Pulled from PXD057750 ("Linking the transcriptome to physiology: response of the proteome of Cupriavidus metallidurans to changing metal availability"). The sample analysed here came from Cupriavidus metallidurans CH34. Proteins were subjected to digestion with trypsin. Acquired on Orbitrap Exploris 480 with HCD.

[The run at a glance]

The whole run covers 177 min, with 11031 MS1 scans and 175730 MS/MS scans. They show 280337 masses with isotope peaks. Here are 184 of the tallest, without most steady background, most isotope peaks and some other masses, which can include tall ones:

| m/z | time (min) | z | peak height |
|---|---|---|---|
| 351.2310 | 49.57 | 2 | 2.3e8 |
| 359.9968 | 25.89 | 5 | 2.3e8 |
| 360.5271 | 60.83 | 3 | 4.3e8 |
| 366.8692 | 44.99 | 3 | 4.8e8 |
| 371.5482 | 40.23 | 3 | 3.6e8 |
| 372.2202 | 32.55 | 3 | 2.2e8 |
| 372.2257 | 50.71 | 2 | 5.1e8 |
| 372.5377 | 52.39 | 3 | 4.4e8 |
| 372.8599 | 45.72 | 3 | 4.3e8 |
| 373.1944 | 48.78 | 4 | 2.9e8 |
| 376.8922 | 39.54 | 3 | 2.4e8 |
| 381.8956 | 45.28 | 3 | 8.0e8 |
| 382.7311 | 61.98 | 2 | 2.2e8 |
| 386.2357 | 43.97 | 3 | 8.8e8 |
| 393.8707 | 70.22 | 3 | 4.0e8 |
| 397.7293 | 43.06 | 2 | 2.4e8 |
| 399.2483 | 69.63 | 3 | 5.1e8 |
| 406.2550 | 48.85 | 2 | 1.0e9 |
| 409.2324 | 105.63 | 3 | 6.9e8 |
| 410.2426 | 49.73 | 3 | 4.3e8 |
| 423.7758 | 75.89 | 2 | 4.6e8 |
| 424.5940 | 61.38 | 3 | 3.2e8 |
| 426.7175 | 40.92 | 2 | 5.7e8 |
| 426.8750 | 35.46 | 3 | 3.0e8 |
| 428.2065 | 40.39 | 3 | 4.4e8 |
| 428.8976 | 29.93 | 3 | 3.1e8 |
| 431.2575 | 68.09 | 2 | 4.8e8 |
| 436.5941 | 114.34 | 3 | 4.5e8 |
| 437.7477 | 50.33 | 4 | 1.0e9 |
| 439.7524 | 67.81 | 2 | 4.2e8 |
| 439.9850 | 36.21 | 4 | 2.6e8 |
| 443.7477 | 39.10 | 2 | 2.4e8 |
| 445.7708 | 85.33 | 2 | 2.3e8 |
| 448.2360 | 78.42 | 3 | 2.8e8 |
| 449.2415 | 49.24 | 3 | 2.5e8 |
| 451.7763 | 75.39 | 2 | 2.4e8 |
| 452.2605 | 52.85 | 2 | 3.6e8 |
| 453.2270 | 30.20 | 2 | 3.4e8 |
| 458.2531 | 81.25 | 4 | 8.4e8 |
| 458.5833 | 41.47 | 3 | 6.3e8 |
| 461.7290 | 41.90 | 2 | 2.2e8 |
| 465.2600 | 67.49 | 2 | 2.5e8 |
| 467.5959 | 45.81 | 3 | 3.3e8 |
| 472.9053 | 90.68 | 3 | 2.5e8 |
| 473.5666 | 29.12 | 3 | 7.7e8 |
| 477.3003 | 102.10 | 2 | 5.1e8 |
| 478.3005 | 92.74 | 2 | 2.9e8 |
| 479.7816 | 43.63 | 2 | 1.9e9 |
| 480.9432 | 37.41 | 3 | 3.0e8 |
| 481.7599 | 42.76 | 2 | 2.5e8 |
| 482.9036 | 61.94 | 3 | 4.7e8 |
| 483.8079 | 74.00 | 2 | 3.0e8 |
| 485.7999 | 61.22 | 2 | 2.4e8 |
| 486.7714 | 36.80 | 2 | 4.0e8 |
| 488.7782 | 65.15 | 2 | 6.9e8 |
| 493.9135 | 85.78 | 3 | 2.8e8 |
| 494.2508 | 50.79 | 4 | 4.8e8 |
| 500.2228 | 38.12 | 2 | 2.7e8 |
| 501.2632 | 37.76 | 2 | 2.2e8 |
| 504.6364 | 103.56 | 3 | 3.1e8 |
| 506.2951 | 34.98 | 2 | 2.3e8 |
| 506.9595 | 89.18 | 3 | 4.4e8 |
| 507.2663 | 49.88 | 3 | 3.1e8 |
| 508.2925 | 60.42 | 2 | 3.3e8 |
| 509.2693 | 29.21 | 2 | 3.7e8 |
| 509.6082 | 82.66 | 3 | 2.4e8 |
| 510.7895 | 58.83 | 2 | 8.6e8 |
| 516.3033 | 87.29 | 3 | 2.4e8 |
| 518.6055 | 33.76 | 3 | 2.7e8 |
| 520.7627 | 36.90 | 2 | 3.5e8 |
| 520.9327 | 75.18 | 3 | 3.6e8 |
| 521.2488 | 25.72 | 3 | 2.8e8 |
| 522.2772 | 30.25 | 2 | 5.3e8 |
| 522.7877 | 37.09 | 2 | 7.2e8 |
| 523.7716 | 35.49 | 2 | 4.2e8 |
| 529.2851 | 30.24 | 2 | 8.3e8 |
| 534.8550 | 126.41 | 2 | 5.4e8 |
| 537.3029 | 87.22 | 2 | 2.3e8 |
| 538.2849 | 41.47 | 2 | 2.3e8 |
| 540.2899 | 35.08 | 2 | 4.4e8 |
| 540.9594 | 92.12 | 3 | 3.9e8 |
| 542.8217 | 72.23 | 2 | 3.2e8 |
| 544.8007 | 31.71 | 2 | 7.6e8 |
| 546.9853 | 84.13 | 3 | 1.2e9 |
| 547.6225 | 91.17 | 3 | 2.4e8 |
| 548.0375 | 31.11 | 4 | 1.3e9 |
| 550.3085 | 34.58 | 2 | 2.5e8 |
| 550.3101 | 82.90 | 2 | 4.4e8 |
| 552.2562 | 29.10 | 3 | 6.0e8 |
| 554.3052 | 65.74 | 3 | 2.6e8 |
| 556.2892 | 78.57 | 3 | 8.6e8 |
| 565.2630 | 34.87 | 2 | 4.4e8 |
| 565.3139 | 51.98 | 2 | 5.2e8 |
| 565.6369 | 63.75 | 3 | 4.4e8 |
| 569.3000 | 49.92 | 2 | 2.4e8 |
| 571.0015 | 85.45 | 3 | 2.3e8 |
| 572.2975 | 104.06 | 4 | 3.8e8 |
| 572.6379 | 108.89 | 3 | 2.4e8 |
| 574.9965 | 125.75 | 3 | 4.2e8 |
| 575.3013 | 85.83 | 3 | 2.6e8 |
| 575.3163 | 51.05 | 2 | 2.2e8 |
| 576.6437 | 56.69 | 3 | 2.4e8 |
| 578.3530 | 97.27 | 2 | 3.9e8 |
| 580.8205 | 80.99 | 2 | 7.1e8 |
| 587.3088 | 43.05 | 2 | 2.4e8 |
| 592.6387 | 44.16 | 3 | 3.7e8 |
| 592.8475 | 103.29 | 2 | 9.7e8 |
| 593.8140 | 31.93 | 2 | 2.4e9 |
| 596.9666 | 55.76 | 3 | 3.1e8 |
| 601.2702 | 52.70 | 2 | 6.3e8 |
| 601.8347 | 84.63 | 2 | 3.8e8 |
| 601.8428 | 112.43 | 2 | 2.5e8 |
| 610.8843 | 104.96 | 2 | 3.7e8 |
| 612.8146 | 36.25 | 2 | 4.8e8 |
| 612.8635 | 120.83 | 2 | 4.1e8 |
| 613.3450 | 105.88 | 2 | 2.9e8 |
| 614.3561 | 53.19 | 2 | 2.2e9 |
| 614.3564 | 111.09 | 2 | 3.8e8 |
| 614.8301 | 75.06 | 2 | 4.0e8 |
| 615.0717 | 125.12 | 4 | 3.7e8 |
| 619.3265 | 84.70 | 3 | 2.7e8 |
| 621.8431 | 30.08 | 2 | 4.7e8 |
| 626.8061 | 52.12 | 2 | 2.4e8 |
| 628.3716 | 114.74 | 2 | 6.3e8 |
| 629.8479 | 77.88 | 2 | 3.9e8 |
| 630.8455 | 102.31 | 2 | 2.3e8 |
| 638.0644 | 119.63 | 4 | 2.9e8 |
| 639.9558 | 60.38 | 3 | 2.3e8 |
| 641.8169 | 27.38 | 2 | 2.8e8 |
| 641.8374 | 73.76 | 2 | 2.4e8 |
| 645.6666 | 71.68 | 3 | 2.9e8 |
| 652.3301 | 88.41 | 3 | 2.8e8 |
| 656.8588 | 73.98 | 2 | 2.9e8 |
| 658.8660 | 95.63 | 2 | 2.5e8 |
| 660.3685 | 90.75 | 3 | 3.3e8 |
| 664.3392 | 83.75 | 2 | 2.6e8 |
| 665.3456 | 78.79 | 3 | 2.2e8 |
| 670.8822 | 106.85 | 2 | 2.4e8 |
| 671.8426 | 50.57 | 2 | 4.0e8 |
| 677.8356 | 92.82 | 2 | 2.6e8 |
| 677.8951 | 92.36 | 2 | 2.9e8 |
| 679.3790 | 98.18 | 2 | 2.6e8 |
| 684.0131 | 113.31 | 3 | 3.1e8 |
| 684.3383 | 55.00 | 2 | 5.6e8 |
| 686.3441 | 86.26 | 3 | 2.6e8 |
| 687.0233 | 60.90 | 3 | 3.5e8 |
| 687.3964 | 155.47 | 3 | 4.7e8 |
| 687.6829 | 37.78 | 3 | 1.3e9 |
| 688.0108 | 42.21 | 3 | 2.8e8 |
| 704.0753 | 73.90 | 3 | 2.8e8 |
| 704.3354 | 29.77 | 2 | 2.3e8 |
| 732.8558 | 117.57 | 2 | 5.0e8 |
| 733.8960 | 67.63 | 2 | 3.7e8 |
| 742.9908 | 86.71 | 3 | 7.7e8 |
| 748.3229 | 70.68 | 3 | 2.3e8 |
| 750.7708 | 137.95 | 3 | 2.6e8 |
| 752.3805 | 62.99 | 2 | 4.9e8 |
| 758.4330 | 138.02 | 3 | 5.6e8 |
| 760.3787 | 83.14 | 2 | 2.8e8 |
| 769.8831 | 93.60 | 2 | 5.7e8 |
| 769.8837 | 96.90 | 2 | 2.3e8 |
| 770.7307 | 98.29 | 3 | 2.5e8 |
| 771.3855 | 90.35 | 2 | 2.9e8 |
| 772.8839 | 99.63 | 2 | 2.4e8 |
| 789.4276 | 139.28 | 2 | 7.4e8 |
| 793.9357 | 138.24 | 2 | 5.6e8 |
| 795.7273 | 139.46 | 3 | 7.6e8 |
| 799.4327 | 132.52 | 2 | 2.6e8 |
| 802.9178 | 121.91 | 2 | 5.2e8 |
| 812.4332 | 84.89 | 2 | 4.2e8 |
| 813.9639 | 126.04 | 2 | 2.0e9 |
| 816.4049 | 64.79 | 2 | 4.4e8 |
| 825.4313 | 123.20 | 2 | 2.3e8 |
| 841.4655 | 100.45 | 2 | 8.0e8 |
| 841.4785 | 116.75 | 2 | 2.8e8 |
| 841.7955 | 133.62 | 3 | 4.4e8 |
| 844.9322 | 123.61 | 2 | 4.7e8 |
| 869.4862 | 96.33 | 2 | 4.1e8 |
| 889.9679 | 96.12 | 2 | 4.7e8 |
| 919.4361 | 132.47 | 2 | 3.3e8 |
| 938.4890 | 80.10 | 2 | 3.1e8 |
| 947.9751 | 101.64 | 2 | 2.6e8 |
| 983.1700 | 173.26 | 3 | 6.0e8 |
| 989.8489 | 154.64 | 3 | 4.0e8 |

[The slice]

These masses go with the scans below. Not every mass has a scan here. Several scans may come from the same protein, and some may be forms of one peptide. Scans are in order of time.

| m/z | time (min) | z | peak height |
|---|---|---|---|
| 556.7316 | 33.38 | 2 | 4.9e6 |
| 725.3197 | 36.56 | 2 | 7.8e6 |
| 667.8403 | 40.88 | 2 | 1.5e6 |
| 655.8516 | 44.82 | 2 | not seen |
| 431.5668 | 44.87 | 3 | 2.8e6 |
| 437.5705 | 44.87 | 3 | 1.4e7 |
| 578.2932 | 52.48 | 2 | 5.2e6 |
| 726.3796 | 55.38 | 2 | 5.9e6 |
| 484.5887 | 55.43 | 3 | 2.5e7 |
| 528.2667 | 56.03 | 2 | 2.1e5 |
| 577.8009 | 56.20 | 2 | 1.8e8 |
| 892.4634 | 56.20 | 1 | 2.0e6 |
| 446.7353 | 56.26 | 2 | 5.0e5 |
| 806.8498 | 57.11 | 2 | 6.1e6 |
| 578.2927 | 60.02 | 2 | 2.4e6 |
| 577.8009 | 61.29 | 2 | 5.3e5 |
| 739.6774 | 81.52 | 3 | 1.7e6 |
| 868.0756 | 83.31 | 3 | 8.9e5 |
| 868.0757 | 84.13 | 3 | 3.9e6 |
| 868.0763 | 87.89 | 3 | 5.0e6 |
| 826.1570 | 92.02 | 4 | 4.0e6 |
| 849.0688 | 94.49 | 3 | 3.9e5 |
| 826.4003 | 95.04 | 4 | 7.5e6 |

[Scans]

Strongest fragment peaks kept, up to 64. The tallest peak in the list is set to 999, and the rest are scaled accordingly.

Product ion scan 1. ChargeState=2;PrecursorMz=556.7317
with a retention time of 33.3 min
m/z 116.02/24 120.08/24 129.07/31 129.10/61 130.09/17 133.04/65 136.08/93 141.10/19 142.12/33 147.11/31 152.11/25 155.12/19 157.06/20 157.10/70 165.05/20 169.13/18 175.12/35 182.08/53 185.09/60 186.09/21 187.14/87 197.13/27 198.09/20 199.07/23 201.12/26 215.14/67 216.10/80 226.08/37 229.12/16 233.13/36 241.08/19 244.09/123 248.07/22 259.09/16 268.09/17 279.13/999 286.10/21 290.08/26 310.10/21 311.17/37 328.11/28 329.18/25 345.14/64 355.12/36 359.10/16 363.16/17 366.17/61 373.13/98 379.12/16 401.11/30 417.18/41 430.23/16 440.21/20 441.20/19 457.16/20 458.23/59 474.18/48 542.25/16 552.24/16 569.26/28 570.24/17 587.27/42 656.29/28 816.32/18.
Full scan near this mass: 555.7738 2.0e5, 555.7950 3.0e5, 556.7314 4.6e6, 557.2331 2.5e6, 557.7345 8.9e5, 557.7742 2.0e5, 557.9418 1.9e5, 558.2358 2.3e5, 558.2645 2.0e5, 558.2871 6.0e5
ID: LTNEEC[Carbamidomethyl]SPY (99%)
Peak assignments: 279.13 = y2; 244.09 = int(NE); 373.13 = int(NEE); 136.08 = Y immonium; 187.14 = a2; 216.10 = int(TN); 157.10 = int(SP-28); 215.14 = b2; 133.04 = C(cam) immonium; 345.14 = int(TNE); 366.17 = y3; 185.09 = int(SP); 458.23 = b4; 182.08 = y1; 474.18 = int(TNEE); 587.27 = b5; 226.08 = int(NE-18); 311.17 = b3-18; 355.12 = int(NEE-18); 569.26 = b5-18; 197.13 = b2-18; 290.08 = int(EC[Carbamidomethyl]); 329.18 = b3; 248.07 = int(C[Carbamidomethyl]S); 198.09 = int(TN-18); 440.21 = b4-18; 441.20 = b4-17; 241.08 = int(EE-18); 816.32 = b7-18; 570.24 = b5-17; 430.23 = a4; 259.09 = int(EE)

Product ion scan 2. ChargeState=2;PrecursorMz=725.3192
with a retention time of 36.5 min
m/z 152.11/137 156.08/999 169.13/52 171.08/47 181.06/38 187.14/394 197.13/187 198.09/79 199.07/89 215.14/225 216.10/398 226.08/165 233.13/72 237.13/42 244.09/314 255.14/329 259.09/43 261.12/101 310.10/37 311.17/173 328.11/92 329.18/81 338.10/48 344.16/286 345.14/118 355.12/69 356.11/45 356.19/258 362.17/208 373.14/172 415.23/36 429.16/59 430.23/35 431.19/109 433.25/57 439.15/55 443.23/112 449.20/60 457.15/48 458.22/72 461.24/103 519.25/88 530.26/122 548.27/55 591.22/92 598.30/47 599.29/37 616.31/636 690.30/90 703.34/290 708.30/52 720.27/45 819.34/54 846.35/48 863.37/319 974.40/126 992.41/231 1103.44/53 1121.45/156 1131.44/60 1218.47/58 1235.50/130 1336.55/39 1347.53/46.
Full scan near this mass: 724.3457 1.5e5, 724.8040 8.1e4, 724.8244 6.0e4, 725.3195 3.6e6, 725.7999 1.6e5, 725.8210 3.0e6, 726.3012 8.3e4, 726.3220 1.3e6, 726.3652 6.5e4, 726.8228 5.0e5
Compared with scan 1, the neutral mass is about 337.17 Da heavier. The peaks in common include that scan's b2, b3 and b4. Moved by the same mass: scan 1's y1 to 519.25 (y4 here), y2 to 616.31 (y5 here), y3 to 703.34 (y6 here).
ID: LTNEEC[Carbamidomethyl]SPYTVH (99%)
Peak assignments: 156.08 = y1; 616.31 = y5; 216.10 = int(TN); 187.14 = a2; 255.14 = y2; 863.37 = y7; 244.09 = int(NE); 703.34 = y6; 344.16 = int(PYT-18); 356.19 = y3; 992.41 = y8; 215.14 = b2; 362.17 = int(PYT); 197.13 = b2-18; 311.17 = b3-18; 373.14 = int(NEE); 226.08 = int(NE-18); 1121.45 = y9; 1235.50 = y10; 974.40 = y8-18; 345.14 = int(TNE); 461.24 = int(PYTV); 261.12 = int(PY); 519.25 = y4; 329.18 = b3; 198.09 = int(TN-18); 233.13 = int(PY-28); 458.22 = b4; 355.12 = int(NEE-18); 449.20 = int(SPYT); 1218.47 = y10-17; 1103.44 = y9-18; 598.30 = y5-18; 259.09 = int(EE); 237.13 = y2-18; 1336.55 = y11

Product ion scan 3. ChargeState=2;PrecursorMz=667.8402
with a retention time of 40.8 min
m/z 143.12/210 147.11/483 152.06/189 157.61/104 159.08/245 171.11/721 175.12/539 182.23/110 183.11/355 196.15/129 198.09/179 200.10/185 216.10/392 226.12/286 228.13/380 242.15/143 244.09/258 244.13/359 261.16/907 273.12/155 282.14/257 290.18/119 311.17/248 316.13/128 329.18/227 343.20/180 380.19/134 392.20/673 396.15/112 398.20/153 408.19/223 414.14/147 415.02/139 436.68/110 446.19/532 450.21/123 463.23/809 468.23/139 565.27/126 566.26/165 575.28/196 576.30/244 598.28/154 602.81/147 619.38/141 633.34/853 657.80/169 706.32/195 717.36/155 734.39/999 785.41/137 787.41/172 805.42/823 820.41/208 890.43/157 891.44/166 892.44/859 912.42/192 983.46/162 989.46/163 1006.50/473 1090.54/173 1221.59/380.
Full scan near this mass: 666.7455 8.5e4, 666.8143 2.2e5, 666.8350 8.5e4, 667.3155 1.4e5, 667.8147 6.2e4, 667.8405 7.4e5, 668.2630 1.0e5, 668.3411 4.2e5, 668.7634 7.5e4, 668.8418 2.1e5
ID: LGGTNSATGLAMNK (99%)
Peak assignments: 734.39 = y7; 261.16 = y2; 892.44 = y9; 633.34 = y6; 805.42 = y8; 463.23 = y4; 171.11 = b2; 392.20 = y3; 147.11 = y1; 1006.50 = y10; 216.10 = int(TN); 1221.59 = y13; 228.13 = b3; 244.13 = y2-17; 311.17 = b4-18; 159.08 = int(GT); 329.18 = b4; 143.12 = a2; 198.09 = int(TN-18); 787.41 = y8-18; 989.46 = y10-17; 717.36 = y7-17; 273.12 = int(GTN); 242.15 = int(GLA)

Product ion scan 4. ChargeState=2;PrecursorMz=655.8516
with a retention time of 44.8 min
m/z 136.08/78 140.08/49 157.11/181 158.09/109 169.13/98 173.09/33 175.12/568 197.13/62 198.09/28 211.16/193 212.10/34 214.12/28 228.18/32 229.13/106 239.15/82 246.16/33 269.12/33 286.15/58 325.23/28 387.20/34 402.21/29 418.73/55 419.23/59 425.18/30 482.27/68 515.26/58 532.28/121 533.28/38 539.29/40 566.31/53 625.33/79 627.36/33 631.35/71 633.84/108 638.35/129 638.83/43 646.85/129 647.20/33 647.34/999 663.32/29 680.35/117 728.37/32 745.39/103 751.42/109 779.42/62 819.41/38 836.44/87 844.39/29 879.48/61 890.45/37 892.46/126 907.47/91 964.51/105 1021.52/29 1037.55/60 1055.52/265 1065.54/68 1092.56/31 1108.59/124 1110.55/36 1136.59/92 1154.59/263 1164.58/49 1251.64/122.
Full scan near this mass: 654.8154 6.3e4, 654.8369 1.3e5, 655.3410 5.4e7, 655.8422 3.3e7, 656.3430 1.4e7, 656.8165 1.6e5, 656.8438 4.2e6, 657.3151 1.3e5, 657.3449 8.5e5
ID: RVYFNVGAGTAR (99%)
Peak assignments: 647.34 = p-17^2+; 175.12 = y1; 1055.52 = y10; 1154.59 = y11; 157.11 = y1-18; 646.85 = p-18^2+; 892.46 = y9; 1108.59 = a11; 532.28 = y6; 680.35 = b5; 158.09 = y1-17; 751.42 = a6; 229.13 = y2-17; 964.51 = b9; 745.39 = y8; 1136.59 = b11; 907.47 = b8; 836.44 = b7; 239.15 = b2-17; 136.08 = Y immonium; 631.35 = y7; 1065.54 = b10; 779.42 = b6; 879.48 = a8; 1037.55 = a10; 419.23 = b3; 515.26 = y6-17; 418.73 = b7^2+; 566.31 = b4; 533.28 = b10^2+; 819.41 = b7-17; 890.45 = b8-17; 387.20 = y4-17; 246.16 = y2; 173.09 = int(TA); 228.18 = a2; 728.37 = y8-17; 425.18 = int(YFN); 402.21 = b3-17; 663.32 = b5-17; 214.12 = int(NV)

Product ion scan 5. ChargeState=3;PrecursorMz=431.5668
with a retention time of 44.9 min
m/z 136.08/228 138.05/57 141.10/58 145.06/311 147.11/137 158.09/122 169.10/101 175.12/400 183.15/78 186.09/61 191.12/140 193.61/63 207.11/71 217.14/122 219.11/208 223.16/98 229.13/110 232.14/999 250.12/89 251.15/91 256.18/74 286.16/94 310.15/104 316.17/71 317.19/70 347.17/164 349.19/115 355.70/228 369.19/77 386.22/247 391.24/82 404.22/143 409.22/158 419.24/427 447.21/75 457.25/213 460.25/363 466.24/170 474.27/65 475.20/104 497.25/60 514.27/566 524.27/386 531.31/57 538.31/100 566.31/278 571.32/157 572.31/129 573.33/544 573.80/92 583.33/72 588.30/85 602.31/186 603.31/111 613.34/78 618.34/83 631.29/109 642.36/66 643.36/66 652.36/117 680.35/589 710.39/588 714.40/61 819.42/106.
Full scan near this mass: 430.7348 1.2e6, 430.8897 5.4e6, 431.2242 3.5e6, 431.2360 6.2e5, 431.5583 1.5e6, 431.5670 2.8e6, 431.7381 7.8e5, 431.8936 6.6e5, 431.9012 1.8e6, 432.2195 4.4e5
Compared with scan 4, this peptide measures about 18.01 Da lighter. Recurring here: scan 4's b3, b4, b5 and y1. Moved by the same mass, divided by the ion's charge: scan 4's b10^2+ to 524.27, y6 to 514.27, y7 to 613.34.
ID: RVYFNVGAGT[Dehydrated]AR (85%) or another sequence or form (15%)
Peak assignments: 680.35 = b5; 514.27 = y6; 419.24 = b3; 175.12 = y1; 524.27 = b10^2+; 566.31 = b4; 386.22 = y4; 136.08 = Y immonium; 457.25 = y5; 158.09 = y1-17; 652.36 = a5; 229.13 = y5^2+; 819.42 = b7-17; 538.31 = a4; 391.24 = a3; 613.34 = y7; 369.19 = y4-17; 256.18 = b2; 193.61 = y4^2+; 186.09 = int(GAG); 497.25 = y6-17

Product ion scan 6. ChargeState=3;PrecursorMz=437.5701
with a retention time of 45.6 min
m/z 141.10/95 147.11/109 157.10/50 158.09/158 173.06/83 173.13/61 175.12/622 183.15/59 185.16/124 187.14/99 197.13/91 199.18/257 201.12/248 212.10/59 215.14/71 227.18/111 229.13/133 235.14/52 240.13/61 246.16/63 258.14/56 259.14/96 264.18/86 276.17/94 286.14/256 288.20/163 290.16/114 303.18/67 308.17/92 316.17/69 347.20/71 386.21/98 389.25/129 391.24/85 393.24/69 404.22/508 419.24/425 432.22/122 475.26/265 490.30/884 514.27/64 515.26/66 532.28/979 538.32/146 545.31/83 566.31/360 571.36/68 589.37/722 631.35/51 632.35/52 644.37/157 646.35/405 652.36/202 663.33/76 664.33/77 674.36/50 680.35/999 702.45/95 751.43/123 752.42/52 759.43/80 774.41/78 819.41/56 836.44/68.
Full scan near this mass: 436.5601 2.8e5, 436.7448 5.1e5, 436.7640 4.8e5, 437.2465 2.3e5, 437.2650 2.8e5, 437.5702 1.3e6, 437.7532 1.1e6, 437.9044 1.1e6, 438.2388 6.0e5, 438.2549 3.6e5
The same neutral mass as scan 4, in a different charge state. Shared peaks include scan 4's b3, b4, b5, b7, y1, y2, y6 and y7.
ID: RVYFNVGAGTAR (99%)
Peak assignments: 680.35 = b5; 532.28 = y6; 175.12 = y1; 404.22 = y4; 419.24 = b3; 566.31 = b4; 475.26 = y5; 652.36 = a5; 158.09 = y1-17; 538.32 = a4; 229.13 = y2-17; 386.21 = y4-18; 391.24 = a3; 663.33 = b5-17; 347.20 = y3; 836.44 = b7; 514.27 = y6-18; 246.16 = y2; 819.41 = b7-17; 631.35 = y7; 157.10 = int(VG)
Likely also present: GDIVTLTR (2+, m/z 437.75): 173.06 = b2; 276.17 = y2; 286.14 = b3; 389.25 = y3; 490.30 = y4; 589.37 = y5; 702.45 = y6

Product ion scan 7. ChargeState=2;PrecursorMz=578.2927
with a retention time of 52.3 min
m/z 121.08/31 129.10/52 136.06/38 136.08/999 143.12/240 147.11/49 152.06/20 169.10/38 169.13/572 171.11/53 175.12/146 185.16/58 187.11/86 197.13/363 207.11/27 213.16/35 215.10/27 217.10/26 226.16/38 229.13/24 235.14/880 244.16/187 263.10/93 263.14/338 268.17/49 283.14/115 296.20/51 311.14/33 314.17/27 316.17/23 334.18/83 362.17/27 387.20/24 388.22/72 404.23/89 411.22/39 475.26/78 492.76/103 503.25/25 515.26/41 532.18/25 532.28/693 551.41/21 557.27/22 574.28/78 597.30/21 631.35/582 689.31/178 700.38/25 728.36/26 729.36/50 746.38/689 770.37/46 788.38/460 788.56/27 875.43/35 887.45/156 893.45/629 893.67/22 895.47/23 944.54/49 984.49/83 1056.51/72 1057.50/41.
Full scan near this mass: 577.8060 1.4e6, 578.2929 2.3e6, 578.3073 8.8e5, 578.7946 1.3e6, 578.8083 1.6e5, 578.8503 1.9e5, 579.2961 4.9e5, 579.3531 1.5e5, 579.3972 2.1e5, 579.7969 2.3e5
Compared with scan 6, this peptide measures about 155.12 Da lighter. Recurring here: that scan's y1, y4, y5, y6 and y7.
ID: VYFN[Deamidated]VGAGTAR (99%)
Peak assignments: 136.08 = Y immonium; 235.14 = a2; 532.28 = y6; 746.38 = y8; 893.45 = y9; 631.35 = y7; 263.14 = b2; 175.12 = y1; 283.14 = int(YF-28); 263.10 = int(FN[Deamidated]); 404.23 = y4; 187.11 = int(N[Deamidated]V-28); 475.26 = y5; 1056.51 = y10; 729.36 = y8-17; 515.26 = y6-17; 875.43 = y9-18; 311.14 = int(YF); 362.17 = int(FN[Deamidated]V); 215.10 = int(N[Deamidated]V); 728.36 = y8-18; 229.13 = y2-17; 387.20 = y4-17

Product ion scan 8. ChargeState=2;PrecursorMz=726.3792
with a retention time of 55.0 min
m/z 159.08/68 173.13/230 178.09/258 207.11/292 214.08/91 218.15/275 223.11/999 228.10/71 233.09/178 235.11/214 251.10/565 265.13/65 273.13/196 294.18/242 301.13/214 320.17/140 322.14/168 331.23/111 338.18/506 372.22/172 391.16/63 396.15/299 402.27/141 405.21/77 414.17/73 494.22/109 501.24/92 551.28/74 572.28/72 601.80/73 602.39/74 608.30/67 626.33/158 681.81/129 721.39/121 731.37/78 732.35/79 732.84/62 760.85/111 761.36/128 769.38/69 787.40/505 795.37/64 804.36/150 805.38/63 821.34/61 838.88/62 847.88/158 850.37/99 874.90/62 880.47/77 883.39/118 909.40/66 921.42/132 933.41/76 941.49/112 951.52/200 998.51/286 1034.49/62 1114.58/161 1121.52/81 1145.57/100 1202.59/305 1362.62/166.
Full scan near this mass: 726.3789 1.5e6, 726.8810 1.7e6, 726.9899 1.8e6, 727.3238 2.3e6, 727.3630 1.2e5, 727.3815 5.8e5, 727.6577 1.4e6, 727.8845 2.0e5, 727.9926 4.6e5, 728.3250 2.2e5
ID: TVHYAYDTVALAK (99%)
Peak assignments: 338.18 = b3; 218.15 = y2; 173.13 = a2; 951.52 = y9; 1114.58 = y10; 626.33 = y11^2+; 402.27 = y4; 320.17 = b3-18; 331.23 = y3; 850.37 = b7; 501.24 = b4; 1121.52 = b10; 880.47 = y8; 933.41 = b8-18; 602.39 = y6; 572.28 = b5

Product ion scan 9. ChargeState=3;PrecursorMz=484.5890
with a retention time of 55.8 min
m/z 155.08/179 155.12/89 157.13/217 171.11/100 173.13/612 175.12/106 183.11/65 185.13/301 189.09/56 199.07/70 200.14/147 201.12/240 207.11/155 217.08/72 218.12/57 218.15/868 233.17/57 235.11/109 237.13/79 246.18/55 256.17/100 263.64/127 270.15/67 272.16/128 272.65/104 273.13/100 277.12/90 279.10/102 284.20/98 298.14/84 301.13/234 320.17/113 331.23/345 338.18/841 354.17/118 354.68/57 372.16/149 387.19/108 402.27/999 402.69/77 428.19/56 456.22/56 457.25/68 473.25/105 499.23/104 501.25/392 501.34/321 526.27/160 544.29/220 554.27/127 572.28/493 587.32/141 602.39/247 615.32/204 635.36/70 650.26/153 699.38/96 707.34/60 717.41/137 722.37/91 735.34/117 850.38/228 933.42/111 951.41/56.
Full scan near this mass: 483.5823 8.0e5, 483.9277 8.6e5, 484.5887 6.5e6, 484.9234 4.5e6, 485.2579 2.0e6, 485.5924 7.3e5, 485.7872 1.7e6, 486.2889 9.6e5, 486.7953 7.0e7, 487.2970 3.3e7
Same neutral mass as scan 8, at another charge. Shared peaks include that scan's b3, b4, b5, b7, y2, y3, y4 and y6.
ID: TVHYAYDTVALAK (99%)
Peak assignments: 402.27 = y4; 218.15 = y2; 338.18 = b3; 173.13 = a2; 572.28 = b5; 501.25 = b4; 331.23 = y3; 501.34 = y5; 185.13 = int(AL); 602.39 = y6; 201.12 = b2; 301.13 = int(HY); 850.38 = b7; 544.29 = a5; 157.13 = int(AL-28); 207.11 = int(YA-28); 372.16 = int(HYA); 200.14 = y2-18; 717.41 = y7; 272.16 = int(TVA); 554.27 = b5-18; 735.34 = b6; 320.17 = b3-18; 933.42 = b8-18; 235.11 = int(YA); 387.19 = int(DTVA); 473.25 = a4; 279.10 = int(YD); 256.17 = int(ALA); 273.13 = int(HY-28); 171.11 = int(VA); 284.20 = int(VAL); 237.13 = int(VH); 217.08 = int(DT); 199.07 = int(DT-18); 183.11 = b2-18; 951.41 = b8; 189.09 = int(DT-28)

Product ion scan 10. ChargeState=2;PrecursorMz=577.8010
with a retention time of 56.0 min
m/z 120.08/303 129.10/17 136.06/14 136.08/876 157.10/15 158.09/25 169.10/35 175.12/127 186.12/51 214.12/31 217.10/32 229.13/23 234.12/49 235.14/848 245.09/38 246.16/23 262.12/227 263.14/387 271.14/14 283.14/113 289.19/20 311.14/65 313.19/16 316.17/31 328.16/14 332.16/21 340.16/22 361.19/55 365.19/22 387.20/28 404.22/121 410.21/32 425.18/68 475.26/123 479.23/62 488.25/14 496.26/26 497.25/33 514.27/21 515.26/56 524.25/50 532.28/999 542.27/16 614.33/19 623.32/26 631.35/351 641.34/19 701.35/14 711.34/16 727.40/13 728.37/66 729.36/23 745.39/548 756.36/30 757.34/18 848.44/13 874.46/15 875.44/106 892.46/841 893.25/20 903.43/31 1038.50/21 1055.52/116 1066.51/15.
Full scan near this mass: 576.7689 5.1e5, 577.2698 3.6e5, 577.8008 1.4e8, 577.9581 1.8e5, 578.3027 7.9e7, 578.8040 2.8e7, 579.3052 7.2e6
Compared with scan 7, this peptide measures about 0.98 Da lighter. Recurring here: scan 7's b2, y1, y4, y5, y6 and y7. Moved by the same mass: that scan's y8 to 745.39, y9 to 892.46, y10 to 1055.52.
ID: VYFNVGAGTAR (99%)
Peak assignments: 532.28 = y6; 136.08 = Y immonium; 235.14 = a2; 892.46 = y9; 745.39 = y8; 263.14 = b2; 631.35 = y7; 120.08 = F immonium; 262.12 = int(FN); 175.12 = y1; 475.26 = y5; 404.22 = y4; 1055.52 = y10; 283.14 = int(YF-28); 875.44 = y9-17; 425.18 = int(YFN); 728.37 = y8-17; 311.14 = int(YF); 515.26 = y6-17; 361.19 = int(FNV); 186.12 = int(NV-28); 524.25 = b4; 234.12 = int(FN-28); 410.21 = b3; 214.12 = int(NV); 387.20 = y4-17; 496.26 = a4; 623.32 = b5; 158.09 = y1-17; 229.13 = y2-17; 246.16 = y2; 1038.50 = y10-17; 514.27 = y6-18; 614.33 = y7-17; 129.10 = int(VG-28); 874.46 = y9-18; 157.10 = int(VG); 271.14 = int(NVG)

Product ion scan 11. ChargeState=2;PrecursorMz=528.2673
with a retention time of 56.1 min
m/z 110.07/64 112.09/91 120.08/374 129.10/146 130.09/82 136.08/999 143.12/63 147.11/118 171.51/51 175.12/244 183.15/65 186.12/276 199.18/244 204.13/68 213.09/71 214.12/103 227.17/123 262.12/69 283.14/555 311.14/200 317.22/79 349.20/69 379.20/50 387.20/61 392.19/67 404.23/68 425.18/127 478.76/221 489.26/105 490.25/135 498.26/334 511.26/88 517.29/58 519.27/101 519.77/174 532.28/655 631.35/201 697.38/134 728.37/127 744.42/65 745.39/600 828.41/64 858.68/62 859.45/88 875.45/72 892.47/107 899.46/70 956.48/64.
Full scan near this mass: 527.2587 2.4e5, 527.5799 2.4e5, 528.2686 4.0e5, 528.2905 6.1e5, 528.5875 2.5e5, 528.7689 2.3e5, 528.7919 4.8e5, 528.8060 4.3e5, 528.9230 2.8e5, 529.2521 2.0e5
Compared with scan 10, this peptide measures about 99.07 Da lighter. Shared peaks include scan 10's y1, y4, y6, y7, y8 and y9. Moved by the same mass: scan 10's b3 to 311.14 (b2 here), b4 to 425.18 (b3 here).
ID: YFNVGAGTAR (99%)
Peak assignments: 136.08 = Y immonium; 532.28 = y6; 745.39 = y8; 283.14 = a2; 120.08 = F immonium; 186.12 = int(NV-28); 175.12 = y1; 631.35 = y7; 311.14 = b2; 425.18 = b3; 728.37 = y8-17; 892.47 = y9; 214.12 = int(NV); 112.09 = R-17 immonium; 875.45 = y9-17; 262.12 = int(FN); 404.23 = y4; 387.20 = y4-17

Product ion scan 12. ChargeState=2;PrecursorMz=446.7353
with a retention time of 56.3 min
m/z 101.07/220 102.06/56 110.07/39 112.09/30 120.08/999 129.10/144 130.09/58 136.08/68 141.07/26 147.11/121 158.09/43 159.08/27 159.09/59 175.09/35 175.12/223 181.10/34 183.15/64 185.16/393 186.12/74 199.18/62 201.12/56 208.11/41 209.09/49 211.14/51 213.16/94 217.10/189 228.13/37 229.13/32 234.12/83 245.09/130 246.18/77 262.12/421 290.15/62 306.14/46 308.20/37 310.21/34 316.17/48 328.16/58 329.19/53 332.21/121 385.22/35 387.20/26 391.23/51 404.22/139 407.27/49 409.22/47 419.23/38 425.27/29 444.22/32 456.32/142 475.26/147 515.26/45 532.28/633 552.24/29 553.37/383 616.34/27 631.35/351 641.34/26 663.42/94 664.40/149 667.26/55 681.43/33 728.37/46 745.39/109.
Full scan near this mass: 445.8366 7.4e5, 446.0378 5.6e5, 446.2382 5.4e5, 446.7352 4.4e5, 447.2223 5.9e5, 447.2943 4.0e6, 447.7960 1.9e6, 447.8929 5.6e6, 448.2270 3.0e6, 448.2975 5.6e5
Against scan 11, the neutral mass is about 163.06 Da lighter. The peaks in common include scan 11's y1, y4, y6, y7 and y8. Moved by the same mass: scan 11's b3 to 262.12 (b2 here).
ID: FNVGAGTAR (99%)
Peak assignments: 120.08 = F immonium; 532.28 = y6; 262.12 = b2; 631.35 = y7; 175.12 = y1; 475.26 = y5; 404.22 = y4; 245.09 = b2-17; 745.39 = y8; 234.12 = a2; 329.19 = y3-18; 728.37 = y8-17; 515.26 = y6-17; 158.09 = y1-17; 228.13 = int(VGA); 229.13 = y2-17; 112.09 = R-17 immonium; 159.08 = int(GT); 387.20 = y4-17; 141.07 = int(GT-18)

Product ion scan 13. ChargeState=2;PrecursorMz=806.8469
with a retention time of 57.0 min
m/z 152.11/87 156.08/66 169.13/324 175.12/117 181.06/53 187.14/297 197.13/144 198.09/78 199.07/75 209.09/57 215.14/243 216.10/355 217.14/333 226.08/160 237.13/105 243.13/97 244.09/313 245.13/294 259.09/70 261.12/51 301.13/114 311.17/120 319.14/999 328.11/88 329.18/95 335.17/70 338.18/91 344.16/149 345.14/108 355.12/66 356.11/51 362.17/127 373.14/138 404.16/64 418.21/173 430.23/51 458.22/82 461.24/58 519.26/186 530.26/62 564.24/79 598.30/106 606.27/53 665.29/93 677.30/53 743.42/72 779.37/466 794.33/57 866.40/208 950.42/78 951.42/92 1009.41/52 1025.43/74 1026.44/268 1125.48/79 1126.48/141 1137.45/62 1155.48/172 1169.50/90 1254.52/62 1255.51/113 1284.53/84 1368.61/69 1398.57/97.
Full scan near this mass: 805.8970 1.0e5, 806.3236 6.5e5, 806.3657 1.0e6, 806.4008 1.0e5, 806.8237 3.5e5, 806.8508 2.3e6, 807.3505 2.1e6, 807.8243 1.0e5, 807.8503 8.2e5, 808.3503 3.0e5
Against scan 2, this peptide measures about 163.06 Da heavier. Recurring here: that scan's b2, b3 and b4. Shifted by that mass: scan 2's y1 to 319.14 (y2 here), y2 to 418.21 (y3 here), y3 to 519.26 (y4 here), y5 to 779.37 (y6 here), y6 to 866.40 (y7 here).
ID: LTNEEC[Carbamidomethyl]SPYTVHY (90%)
Peak assignments: 319.14 = y2; 779.37 = y6; 216.10 = int(TN); 244.09 = int(NE); 187.14 = a2; 1026.44 = y8; 215.14 = b2; 866.40 = y7; 519.26 = y4; 418.21 = y3; 1155.48 = y9; 226.08 = int(NE-18); 344.16 = int(PYT-18); 197.13 = b2-18; 373.14 = int(NEE); 362.17 = int(PYT); 311.17 = b3-18; 301.13 = y2-18; 598.30 = int(PYTVH); 237.13 = int(VH); 1398.57 = y11; 329.18 = b3; 338.18 = int(TVH); 1284.53 = y10; 458.22 = b4; 198.09 = int(TN-18); 259.09 = int(EE); 355.12 = int(NEE-18); 1137.45 = y9-18; 461.24 = int(PYTV); 261.12 = int(PY); 430.23 = a4

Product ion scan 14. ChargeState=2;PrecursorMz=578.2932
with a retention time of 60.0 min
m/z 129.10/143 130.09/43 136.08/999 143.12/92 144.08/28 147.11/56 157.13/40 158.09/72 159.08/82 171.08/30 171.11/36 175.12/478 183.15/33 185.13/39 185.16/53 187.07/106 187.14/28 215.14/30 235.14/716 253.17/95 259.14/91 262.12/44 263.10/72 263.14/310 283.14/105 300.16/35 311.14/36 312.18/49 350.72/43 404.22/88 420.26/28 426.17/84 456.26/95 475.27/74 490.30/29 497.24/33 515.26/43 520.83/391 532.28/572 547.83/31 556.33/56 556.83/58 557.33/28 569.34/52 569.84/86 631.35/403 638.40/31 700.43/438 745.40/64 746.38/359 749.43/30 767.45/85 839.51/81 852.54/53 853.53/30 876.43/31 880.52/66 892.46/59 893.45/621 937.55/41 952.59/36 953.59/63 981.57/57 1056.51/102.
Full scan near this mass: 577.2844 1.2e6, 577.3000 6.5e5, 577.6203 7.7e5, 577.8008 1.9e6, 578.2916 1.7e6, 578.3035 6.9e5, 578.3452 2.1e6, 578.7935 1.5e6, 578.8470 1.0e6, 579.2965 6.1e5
The same precursor as scan 7, but 8 min later. Recurring here: that scan's y1, y4, y5, y6, y7, y8, y9 and y10.
ID: VYFN[Deamidated]VGAGTAR (99%)
Peak assignments: 136.08 = Y immonium; 235.14 = a2; 893.45 = y9; 532.28 = y6; 175.12 = y1; 631.35 = y7; 746.38 = y8; 263.14 = b2; 283.14 = int(YF-28); 1056.51 = y10; 404.22 = y4; 426.17 = int(YFN[Deamidated]); 159.08 = int(GT); 475.27 = y5; 158.09 = y1-17; 263.10 = int(FN[Deamidated]); 515.26 = y6-17; 311.14 = int(YF); 876.43 = y9-17

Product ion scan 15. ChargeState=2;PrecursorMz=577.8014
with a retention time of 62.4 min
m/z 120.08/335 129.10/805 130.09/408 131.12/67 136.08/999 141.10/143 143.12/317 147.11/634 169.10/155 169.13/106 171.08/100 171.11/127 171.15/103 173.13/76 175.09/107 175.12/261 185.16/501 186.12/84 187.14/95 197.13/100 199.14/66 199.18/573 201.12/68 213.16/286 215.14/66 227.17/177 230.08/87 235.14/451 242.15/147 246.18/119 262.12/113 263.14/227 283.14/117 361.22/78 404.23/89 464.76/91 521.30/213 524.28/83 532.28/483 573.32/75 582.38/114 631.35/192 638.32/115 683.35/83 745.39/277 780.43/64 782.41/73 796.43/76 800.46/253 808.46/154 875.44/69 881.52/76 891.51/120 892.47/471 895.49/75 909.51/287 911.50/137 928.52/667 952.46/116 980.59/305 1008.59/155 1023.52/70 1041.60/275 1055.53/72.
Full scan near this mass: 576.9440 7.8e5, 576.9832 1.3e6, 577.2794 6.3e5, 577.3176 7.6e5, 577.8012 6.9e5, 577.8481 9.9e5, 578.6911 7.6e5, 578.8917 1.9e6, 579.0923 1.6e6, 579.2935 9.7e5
The same precursor as scan 10, but 6 min later. Shared peaks include that scan's b2, y1, y4, y6, y7, y8, y9 and y10.
ID: VYFNVGAGTAR (99%)
Peak assignments: 136.08 = Y immonium; 532.28 = y6; 892.47 = y9; 235.14 = a2; 120.08 = F immonium; 745.39 = y8; 175.12 = y1; 263.14 = b2; 631.35 = y7; 404.23 = y4; 1055.53 = y10; 875.44 = y9-17

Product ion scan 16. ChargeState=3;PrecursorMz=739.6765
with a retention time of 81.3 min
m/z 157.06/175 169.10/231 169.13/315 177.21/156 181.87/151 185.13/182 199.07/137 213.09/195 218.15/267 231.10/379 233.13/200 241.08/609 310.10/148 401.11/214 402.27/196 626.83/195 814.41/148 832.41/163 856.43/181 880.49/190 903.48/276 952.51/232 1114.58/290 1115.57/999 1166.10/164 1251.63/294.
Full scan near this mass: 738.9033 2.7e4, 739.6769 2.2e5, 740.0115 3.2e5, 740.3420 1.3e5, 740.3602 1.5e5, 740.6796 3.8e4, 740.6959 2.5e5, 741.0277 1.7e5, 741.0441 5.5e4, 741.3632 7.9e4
Compared with scan 8, this peptide measures about 765.26 Da heavier. Recurring here: that scan's y2, y4, y8 and y10.
ID: EEC[Carbamidomethyl]SPYTVHYAYDTVALAK (90%)
Peak assignments: 241.08 = b2-18; 231.10 = a2; 1251.63 = y11; 1114.58 = y10; 218.15 = y2; 401.11 = b3-18; 402.27 = y4; 880.49 = y8; 856.43 = y15^2+

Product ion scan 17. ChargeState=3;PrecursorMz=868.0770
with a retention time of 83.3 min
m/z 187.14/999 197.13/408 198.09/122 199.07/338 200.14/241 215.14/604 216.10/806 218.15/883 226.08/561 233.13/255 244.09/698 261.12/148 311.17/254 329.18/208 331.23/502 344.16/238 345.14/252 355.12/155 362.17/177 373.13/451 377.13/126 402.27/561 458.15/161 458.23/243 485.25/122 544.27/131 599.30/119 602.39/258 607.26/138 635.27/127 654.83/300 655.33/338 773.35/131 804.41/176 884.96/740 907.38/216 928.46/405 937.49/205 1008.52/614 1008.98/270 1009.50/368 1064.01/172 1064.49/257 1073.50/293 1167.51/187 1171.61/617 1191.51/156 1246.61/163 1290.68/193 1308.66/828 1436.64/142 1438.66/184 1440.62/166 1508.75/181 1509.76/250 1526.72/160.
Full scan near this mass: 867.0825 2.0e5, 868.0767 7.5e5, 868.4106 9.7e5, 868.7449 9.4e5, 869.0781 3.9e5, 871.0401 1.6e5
Relative to scan 13, this peptide measures about 989.53 Da heavier. Shared peaks include that scan's b2, b3 and b4. Moved by the same mass: scan 13's y2 to 1308.66 (y11 here).
ID: LTNEEC[Carbamidomethyl]SPYTVHYAYD[Carbamidomethyl]TVALAK (70%) or another sequence or form (30%)
Peak assignments: 187.14 = a2; 218.15 = y2; 1308.66 = y11; 216.10 = int(TN); 884.96 = y15^2+; 244.09 = int(NE); 1171.61 = y10; 215.14 = b2; 226.08 = int(NE-18); 402.27 = y4; 331.23 = y3; 373.13 = int(NEE); 197.13 = b2-18; 928.46 = y16^2+; 655.33 = y11^2+ 13C; 654.83 = y11^2+; 602.39 = y6; 1064.49 = y18-17^2+; 233.13 = int(PY-28); 311.17 = b3-18; 345.14 = int(TNE); 1509.76 = y13 13C; 458.23 = b4; 200.14 = y2-18; 344.16 = int(PYT-18); 329.18 = b3; 937.49 = y8; 1508.75 = y13; 362.17 = int(PYT); 1064.01 = y18-18^2+; 355.12 = int(NEE-18); 261.12 = int(PY); 198.09 = int(TN-18)

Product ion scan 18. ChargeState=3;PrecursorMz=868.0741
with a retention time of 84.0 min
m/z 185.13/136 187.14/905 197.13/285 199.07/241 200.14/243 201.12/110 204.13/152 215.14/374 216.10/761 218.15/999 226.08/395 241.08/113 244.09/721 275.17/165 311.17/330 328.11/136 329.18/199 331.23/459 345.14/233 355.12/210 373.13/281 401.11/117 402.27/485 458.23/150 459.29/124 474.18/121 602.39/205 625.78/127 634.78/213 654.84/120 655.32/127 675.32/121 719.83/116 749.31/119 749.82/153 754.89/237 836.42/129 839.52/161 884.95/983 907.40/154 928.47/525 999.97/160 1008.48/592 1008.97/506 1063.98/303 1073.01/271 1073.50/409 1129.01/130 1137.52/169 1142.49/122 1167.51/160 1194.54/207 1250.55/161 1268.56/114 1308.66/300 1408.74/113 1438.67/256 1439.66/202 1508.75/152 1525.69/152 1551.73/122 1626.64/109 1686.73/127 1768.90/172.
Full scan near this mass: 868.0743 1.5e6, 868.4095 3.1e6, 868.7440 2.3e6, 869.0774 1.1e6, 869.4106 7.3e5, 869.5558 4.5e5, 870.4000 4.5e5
Relative to scan 13, the neutral mass is about 989.52 Da heavier. Shared peaks include that scan's b2, b3 and b4. Shifted by that mass: that scan's y2 to 1308.66 (y11 here), y4 to 1508.75 (y13 here), y6 to 1768.90 (y15 here).
ID: LTNEEC[Carbamidomethyl]SPYTVH[Carbamidomethyl]YAYDTVALAK (60%) or LTNEEC[Carbamidomethyl]SPYTVHYAYD[Carbamidomethyl]TVALAK (10%) or another sequence or form (30%)
Peak assignments (top candidate): 218.15 = y2; 884.95 = y15^2+; 187.14 = a2; 216.10 = int(TN); 244.09 = int(NE); 1008.48 = y17^2+; 928.47 = y16^2+; 402.27 = y4; 331.23 = y3; 226.08 = int(NE-18); 215.14 = b2; 311.17 = b3-18; 1063.98 = y18-18^2+; 1308.66 = y11; 197.13 = b2-18; 373.13 = int(NEE); 1073.01 = y18^2+; 200.14 = y2-18; 754.89 = y13^2+; 345.14 = int(TNE); 355.12 = int(NEE-18); 1194.54 = y20^2+; 602.39 = y6; 329.18 = b3; 1768.90 = y15; 1137.52 = y19^2+; 999.97 = y17-17^2+; 1508.75 = y13; 458.23 = b4; 185.13 = int(AL); 1129.01 = y19-17^2+; 836.42 = y14^2+; 474.18 = int(TNEE); 654.84 = y11^2+; 201.12 = y2-17

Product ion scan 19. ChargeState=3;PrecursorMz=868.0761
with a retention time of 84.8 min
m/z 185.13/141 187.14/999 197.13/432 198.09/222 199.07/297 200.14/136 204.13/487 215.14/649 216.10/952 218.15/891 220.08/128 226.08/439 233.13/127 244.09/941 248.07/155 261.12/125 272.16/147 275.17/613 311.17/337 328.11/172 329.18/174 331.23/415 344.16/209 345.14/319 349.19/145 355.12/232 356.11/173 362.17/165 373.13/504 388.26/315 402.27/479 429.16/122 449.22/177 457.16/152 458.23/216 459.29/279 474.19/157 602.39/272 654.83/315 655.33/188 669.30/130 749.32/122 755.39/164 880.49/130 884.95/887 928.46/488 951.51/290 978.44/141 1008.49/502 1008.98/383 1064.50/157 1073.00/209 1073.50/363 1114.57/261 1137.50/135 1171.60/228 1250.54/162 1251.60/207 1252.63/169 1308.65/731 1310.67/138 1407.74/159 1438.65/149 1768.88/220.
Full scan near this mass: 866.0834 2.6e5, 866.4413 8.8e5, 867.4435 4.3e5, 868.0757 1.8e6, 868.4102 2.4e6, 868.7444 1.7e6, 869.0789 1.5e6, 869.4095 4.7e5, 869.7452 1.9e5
Compared with scan 16, the neutral mass is about 385.20 Da heavier. The peaks in common include scan 16's y2, y4, y8 and y10.
ID: LTNEEC[Carbamidomethyl]SPYTVH[Carbamidomethyl]YAYDTVALAK (70%) or another sequence or form (30%)
Peak assignments: 187.14 = a2; 216.10 = int(TN); 244.09 = int(NE); 218.15 = y2; 884.95 = y15^2+; 1308.65 = y11; 215.14 = b2; 373.13 = int(NEE); 1008.49 = y17^2+; 928.46 = y16^2+; 402.27 = y4; 226.08 = int(NE-18); 197.13 = b2-18; 331.23 = y3; 1073.50 = y18^2+ 13C; 311.17 = b3-18; 345.14 = int(TNE); 654.83 = y11^2+; 951.51 = y9; 602.39 = y6; 1114.57 = y10; 355.12 = int(NEE-18); 198.09 = int(TN-18); 1768.88 = y15; 458.23 = b4; 344.16 = int(PYT-18); 1073.00 = y18^2+; 329.18 = b3; 362.17 = int(PYT); 1407.74 = y12; 1064.50 = y18-17^2+; 474.19 = int(TNEE); 248.07 = int(C[Carbamidomethyl]S); 272.16 = int(TVA); 185.13 = int(AL); 200.14 = y2-18; 880.49 = y8; 220.08 = int(C[Carbamidomethyl]S-28); 233.13 = int(PY-28); 261.12 = int(PY)

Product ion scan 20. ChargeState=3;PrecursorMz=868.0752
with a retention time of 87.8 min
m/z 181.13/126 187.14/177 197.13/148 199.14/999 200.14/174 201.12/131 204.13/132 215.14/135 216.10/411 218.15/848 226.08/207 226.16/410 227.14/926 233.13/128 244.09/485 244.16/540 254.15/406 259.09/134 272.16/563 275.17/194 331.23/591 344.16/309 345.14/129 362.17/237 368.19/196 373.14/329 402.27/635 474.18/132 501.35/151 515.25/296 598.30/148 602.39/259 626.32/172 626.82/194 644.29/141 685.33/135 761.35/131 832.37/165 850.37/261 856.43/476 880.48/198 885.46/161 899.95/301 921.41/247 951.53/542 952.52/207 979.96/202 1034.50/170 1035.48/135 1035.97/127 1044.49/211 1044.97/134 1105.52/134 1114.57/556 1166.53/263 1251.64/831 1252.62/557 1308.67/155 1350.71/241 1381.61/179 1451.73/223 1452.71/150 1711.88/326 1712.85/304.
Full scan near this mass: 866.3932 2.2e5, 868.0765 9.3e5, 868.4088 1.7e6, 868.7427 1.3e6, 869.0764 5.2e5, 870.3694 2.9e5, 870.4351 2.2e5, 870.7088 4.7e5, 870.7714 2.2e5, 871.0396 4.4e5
Against scan 16, this peptide measures about 385.20 Da heavier. Shared peaks include scan 16's y2, y4, y8, y10, y11 and y15^2+.
ID: [Carbamidomethyl]-LTNEEC[Carbamidomethyl]SPYTVHYAYDTVALAK (70%) or another sequence or form (30%)
Peak assignments: 218.15 = y2; 1251.64 = y11; 402.27 = y4; 331.23 = y3; 272.16 = b2; 1114.57 = y10; 951.53 = y9; 244.16 = a2; 244.09 = int(NE); 856.43 = y15^2+; 216.10 = int(TN); 254.15 = b2-18; 373.14 = int(NEE); 1711.88 = y15; 344.16 = int(PYT-18); 899.95 = y16^2+; 515.25 = b4; 602.39 = y6; 1350.71 = y12; 362.17 = int(PYT); 1451.73 = y13; 1044.49 = y18^2+; 226.08 = int(NE-18); 979.96 = y17^2+; 880.48 = y8; 368.19 = b3-18; 626.82 = y11^2+ 13C; 200.14 = y2-18; 626.32 = y11^2+; 501.35 = y5; 598.30 = int(PYTVH); 644.29 = b5; 1035.48 = y18-18^2+; 259.09 = int(EE); 474.18 = int(TNEE); 201.12 = y2-17; 345.14 = int(TNE); 1035.97 = y18-17^2+

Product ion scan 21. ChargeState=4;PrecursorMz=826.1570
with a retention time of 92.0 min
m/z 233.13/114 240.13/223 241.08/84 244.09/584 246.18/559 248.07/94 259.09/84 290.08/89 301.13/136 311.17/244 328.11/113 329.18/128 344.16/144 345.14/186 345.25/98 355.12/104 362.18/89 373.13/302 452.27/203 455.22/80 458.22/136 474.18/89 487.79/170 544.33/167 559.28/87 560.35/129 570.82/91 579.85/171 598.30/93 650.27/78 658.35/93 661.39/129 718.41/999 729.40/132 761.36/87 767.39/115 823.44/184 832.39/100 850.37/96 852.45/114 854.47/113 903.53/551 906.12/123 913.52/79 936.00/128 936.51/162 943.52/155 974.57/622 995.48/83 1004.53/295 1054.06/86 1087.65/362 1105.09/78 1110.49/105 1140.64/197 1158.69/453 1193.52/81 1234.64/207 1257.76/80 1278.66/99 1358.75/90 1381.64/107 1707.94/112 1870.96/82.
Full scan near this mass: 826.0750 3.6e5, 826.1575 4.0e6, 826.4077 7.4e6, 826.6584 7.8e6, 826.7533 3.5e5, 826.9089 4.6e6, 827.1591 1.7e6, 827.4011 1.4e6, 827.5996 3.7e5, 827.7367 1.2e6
ID: LTNEEC[Carbamidomethyl]SPYTVHYAYDTVALAK[Carbamidomethyl]GTGSAVVK (90%)
Peak assignments: 718.41 = y8; 974.57 = y10; 244.09 = int(NE); 246.18 = y2; 903.53 = y9; 1158.69 = y12; 1087.65 = y11; 373.13 = int(NEE); 1004.53 = y19^2+; 311.17 = b3-18; 1234.64 = y23^2+; 452.27 = y9^2+; 345.14 = int(TNE); 823.44 = y23^3+; 579.85 = y12^2+; 487.79 = y10^2+; 544.33 = y11^2+; 936.51 = y18^2+ 13C; 301.13 = int(HY); 458.22 = b4; 560.35 = y6; 661.39 = y7; 936.00 = y18^2+; 329.18 = b3; 852.45 = y24^3+; 854.47 = y17^2+; 1707.94 = y17; 355.12 = int(NEE-18); 345.25 = y3; 248.07 = int(C[Carbamidomethyl]S); 598.30 = int(PYTVH); 290.08 = int(EC[Carbamidomethyl]); 761.36 = int(PYTVHY); 1054.06 = y20^2+; 241.08 = int(EE-18); 259.09 = int(EE); 1257.76 = y13

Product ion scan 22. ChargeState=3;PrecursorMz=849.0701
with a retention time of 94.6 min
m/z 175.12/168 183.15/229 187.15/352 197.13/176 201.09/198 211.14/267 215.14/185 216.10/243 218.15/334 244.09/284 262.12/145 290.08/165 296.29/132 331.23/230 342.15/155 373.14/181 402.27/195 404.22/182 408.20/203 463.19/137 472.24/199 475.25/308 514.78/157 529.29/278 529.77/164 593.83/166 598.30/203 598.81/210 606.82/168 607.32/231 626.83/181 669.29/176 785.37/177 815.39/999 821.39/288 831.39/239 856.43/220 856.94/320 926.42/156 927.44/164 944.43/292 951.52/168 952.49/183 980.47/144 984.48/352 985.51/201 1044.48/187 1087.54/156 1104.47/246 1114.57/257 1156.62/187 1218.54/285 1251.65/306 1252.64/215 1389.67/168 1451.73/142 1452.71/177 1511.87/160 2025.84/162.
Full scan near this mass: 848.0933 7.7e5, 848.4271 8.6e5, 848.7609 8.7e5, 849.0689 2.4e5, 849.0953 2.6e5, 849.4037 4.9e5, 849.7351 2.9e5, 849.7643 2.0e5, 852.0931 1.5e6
Against scan 16, the neutral mass is about 328.18 Da heavier. Shared peaks include that scan's y2, y4, y10, y11 and y15^2+.
ID: LTNEEC[Carbamidomethyl]SPYTVHYAYDTVALAK (90%)
Peak assignments: 187.15 = a2; 218.15 = y2; 1251.65 = y11; 1114.57 = y10; 331.23 = y3; 856.43 = y15^2+; 402.27 = y4; 1044.48 = y18^2+; 215.14 = b2; 197.13 = b2-18; 951.52 = y9; 1451.73 = y13

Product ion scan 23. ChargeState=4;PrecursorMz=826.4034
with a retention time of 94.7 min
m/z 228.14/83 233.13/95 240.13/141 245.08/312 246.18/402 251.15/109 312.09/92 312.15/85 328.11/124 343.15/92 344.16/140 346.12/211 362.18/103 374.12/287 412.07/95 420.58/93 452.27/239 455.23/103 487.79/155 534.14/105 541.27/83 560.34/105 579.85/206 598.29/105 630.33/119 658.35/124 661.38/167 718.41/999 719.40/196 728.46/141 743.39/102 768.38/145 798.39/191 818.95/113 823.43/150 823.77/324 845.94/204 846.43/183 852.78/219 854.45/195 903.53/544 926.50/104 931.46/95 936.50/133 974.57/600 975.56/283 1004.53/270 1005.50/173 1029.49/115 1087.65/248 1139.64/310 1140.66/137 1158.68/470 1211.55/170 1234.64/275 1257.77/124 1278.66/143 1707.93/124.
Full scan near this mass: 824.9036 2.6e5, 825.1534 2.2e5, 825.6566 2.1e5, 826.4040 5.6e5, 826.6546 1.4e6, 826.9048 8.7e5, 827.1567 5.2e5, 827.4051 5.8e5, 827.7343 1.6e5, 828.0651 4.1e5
ID: LTNEEC[Carbamidomethyl]SPYTVHYAYDTVALAK[Carboxymethyl]GTGSAVVK (40%) or another sequence or form (60%)
Peak assignments: 718.41 = y8; 246.18 = y2; 823.77 = y23^3+; 975.56 = y10; 852.78 = y24^3+; 845.94 = y17-18^2+; 846.43 = y17-17^2+; 661.38 = y7; 1278.66 = y24^2+; 936.50 = y18^2+; 560.34 = y6; 312.15 = b3-17

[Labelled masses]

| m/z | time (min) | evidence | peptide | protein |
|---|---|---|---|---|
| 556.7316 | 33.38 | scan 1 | LTNEEC[Carbamidomethyl]SPY | ABC-type transporter, periplasmic component (Q1LHI6) |
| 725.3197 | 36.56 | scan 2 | LTNEEC[Carbamidomethyl]SPYTVH | ABC-type transporter, periplasmic component (Q1LHI6) |
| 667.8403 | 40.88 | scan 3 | LGGTNSATGLAMNK | ABC-type transporter, periplasmic component (Q1LHI6) |
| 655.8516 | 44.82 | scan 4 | RVYFNVGAGTAR | ABC-type transporter, periplasmic component (Q1LHI6) |
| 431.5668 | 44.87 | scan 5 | RVYFNVGAGT[Dehydrated]AR | ABC-type transporter, periplasmic component (Q1LHI6) |
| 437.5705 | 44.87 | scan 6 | RVYFNVGAGTAR | ABC-type transporter, periplasmic component (Q1LHI6) |
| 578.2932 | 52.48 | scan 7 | VYFN[Deamidated]VGAGTAR | ABC-type transporter, periplasmic component (Q1LHI6) |
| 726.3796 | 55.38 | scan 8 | TVHYAYDTVALAK | ABC-type transporter, periplasmic component (Q1LHI6) |
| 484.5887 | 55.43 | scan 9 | TVHYAYDTVALAK | ABC-type transporter, periplasmic component (Q1LHI6) |
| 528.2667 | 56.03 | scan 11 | YFNVGAGTAR | ABC-type transporter, periplasmic component (Q1LHI6) |
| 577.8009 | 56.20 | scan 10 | VYFNVGAGTAR | ABC-type transporter, periplasmic component (Q1LHI6) |
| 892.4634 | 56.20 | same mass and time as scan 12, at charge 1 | FNVGAGTAR | ABC-type transporter, periplasmic component (Q1LHI6) |
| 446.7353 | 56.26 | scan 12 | FNVGAGTAR | ABC-type transporter, periplasmic component (Q1LHI6) |
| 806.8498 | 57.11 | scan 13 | LTNEEC[Carbamidomethyl]SPYTVHY | ABC-type transporter, periplasmic component (Q1LHI6) |
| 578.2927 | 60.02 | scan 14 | VYFN[Deamidated]VGAGTAR | ABC-type transporter, periplasmic component (Q1LHI6) |
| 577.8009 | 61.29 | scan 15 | VYFNVGAGTAR | ABC-type transporter, periplasmic component (Q1LHI6) |
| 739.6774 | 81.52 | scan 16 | EEC[Carbamidomethyl]SPYTVHYAYDTVALAK | ABC-type transporter, periplasmic component (Q1LHI6) |
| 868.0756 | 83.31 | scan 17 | LTNEEC[Carbamidomethyl]SPYTVHYAYD[Carbamidomethyl]TVALAK (uncertain) | ABC-type transporter, periplasmic component (Q1LHI6), if the peptide is right |
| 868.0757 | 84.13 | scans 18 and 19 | LTNEEC[Carbamidomethyl]SPYTVH[Carbamidomethyl]YAYDTVALAK (uncertain) | ABC-type transporter, periplasmic component (Q1LHI6), if the peptide is right |
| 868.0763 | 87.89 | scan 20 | [Carbamidomethyl]-LTNEEC[Carbamidomethyl]SPYTVHYAYDTVALAK (uncertain) | ABC-type transporter, periplasmic component (Q1LHI6), if the peptide is right |
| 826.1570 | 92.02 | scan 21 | LTNEEC[Carbamidomethyl]SPYTVHYAYDTVALAK[Carbamidomethyl]GTGSAVVK | ABC-type transporter, periplasmic component (Q1LHI6) |
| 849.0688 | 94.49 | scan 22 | LTNEEC[Carbamidomethyl]SPYTVHYAYDTVALAK | ABC-type transporter, periplasmic component (Q1LHI6) |
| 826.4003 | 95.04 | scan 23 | LTNEEC[Carbamidomethyl]SPYTVHYAYDTVALAK[Carboxymethyl]GTGSAVVK (only a guess) | ABC-type transporter, periplasmic component (Q1LHI6), if the peptide is right |

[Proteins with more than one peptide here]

- Scans 1, 2, 3, 4, 5, 6, 7, 8, 9, 10, 11, 12, 13, 14, 15, 16, 21 and 22: 12 peptides of ABC-type transporter, periplasmic component (Rmet_3518, Q1LHI6). These scans cover residues 102-115 and 122-163 of its 402 residues. Scans 17, 18, 19, 20 and 23 may belong here too.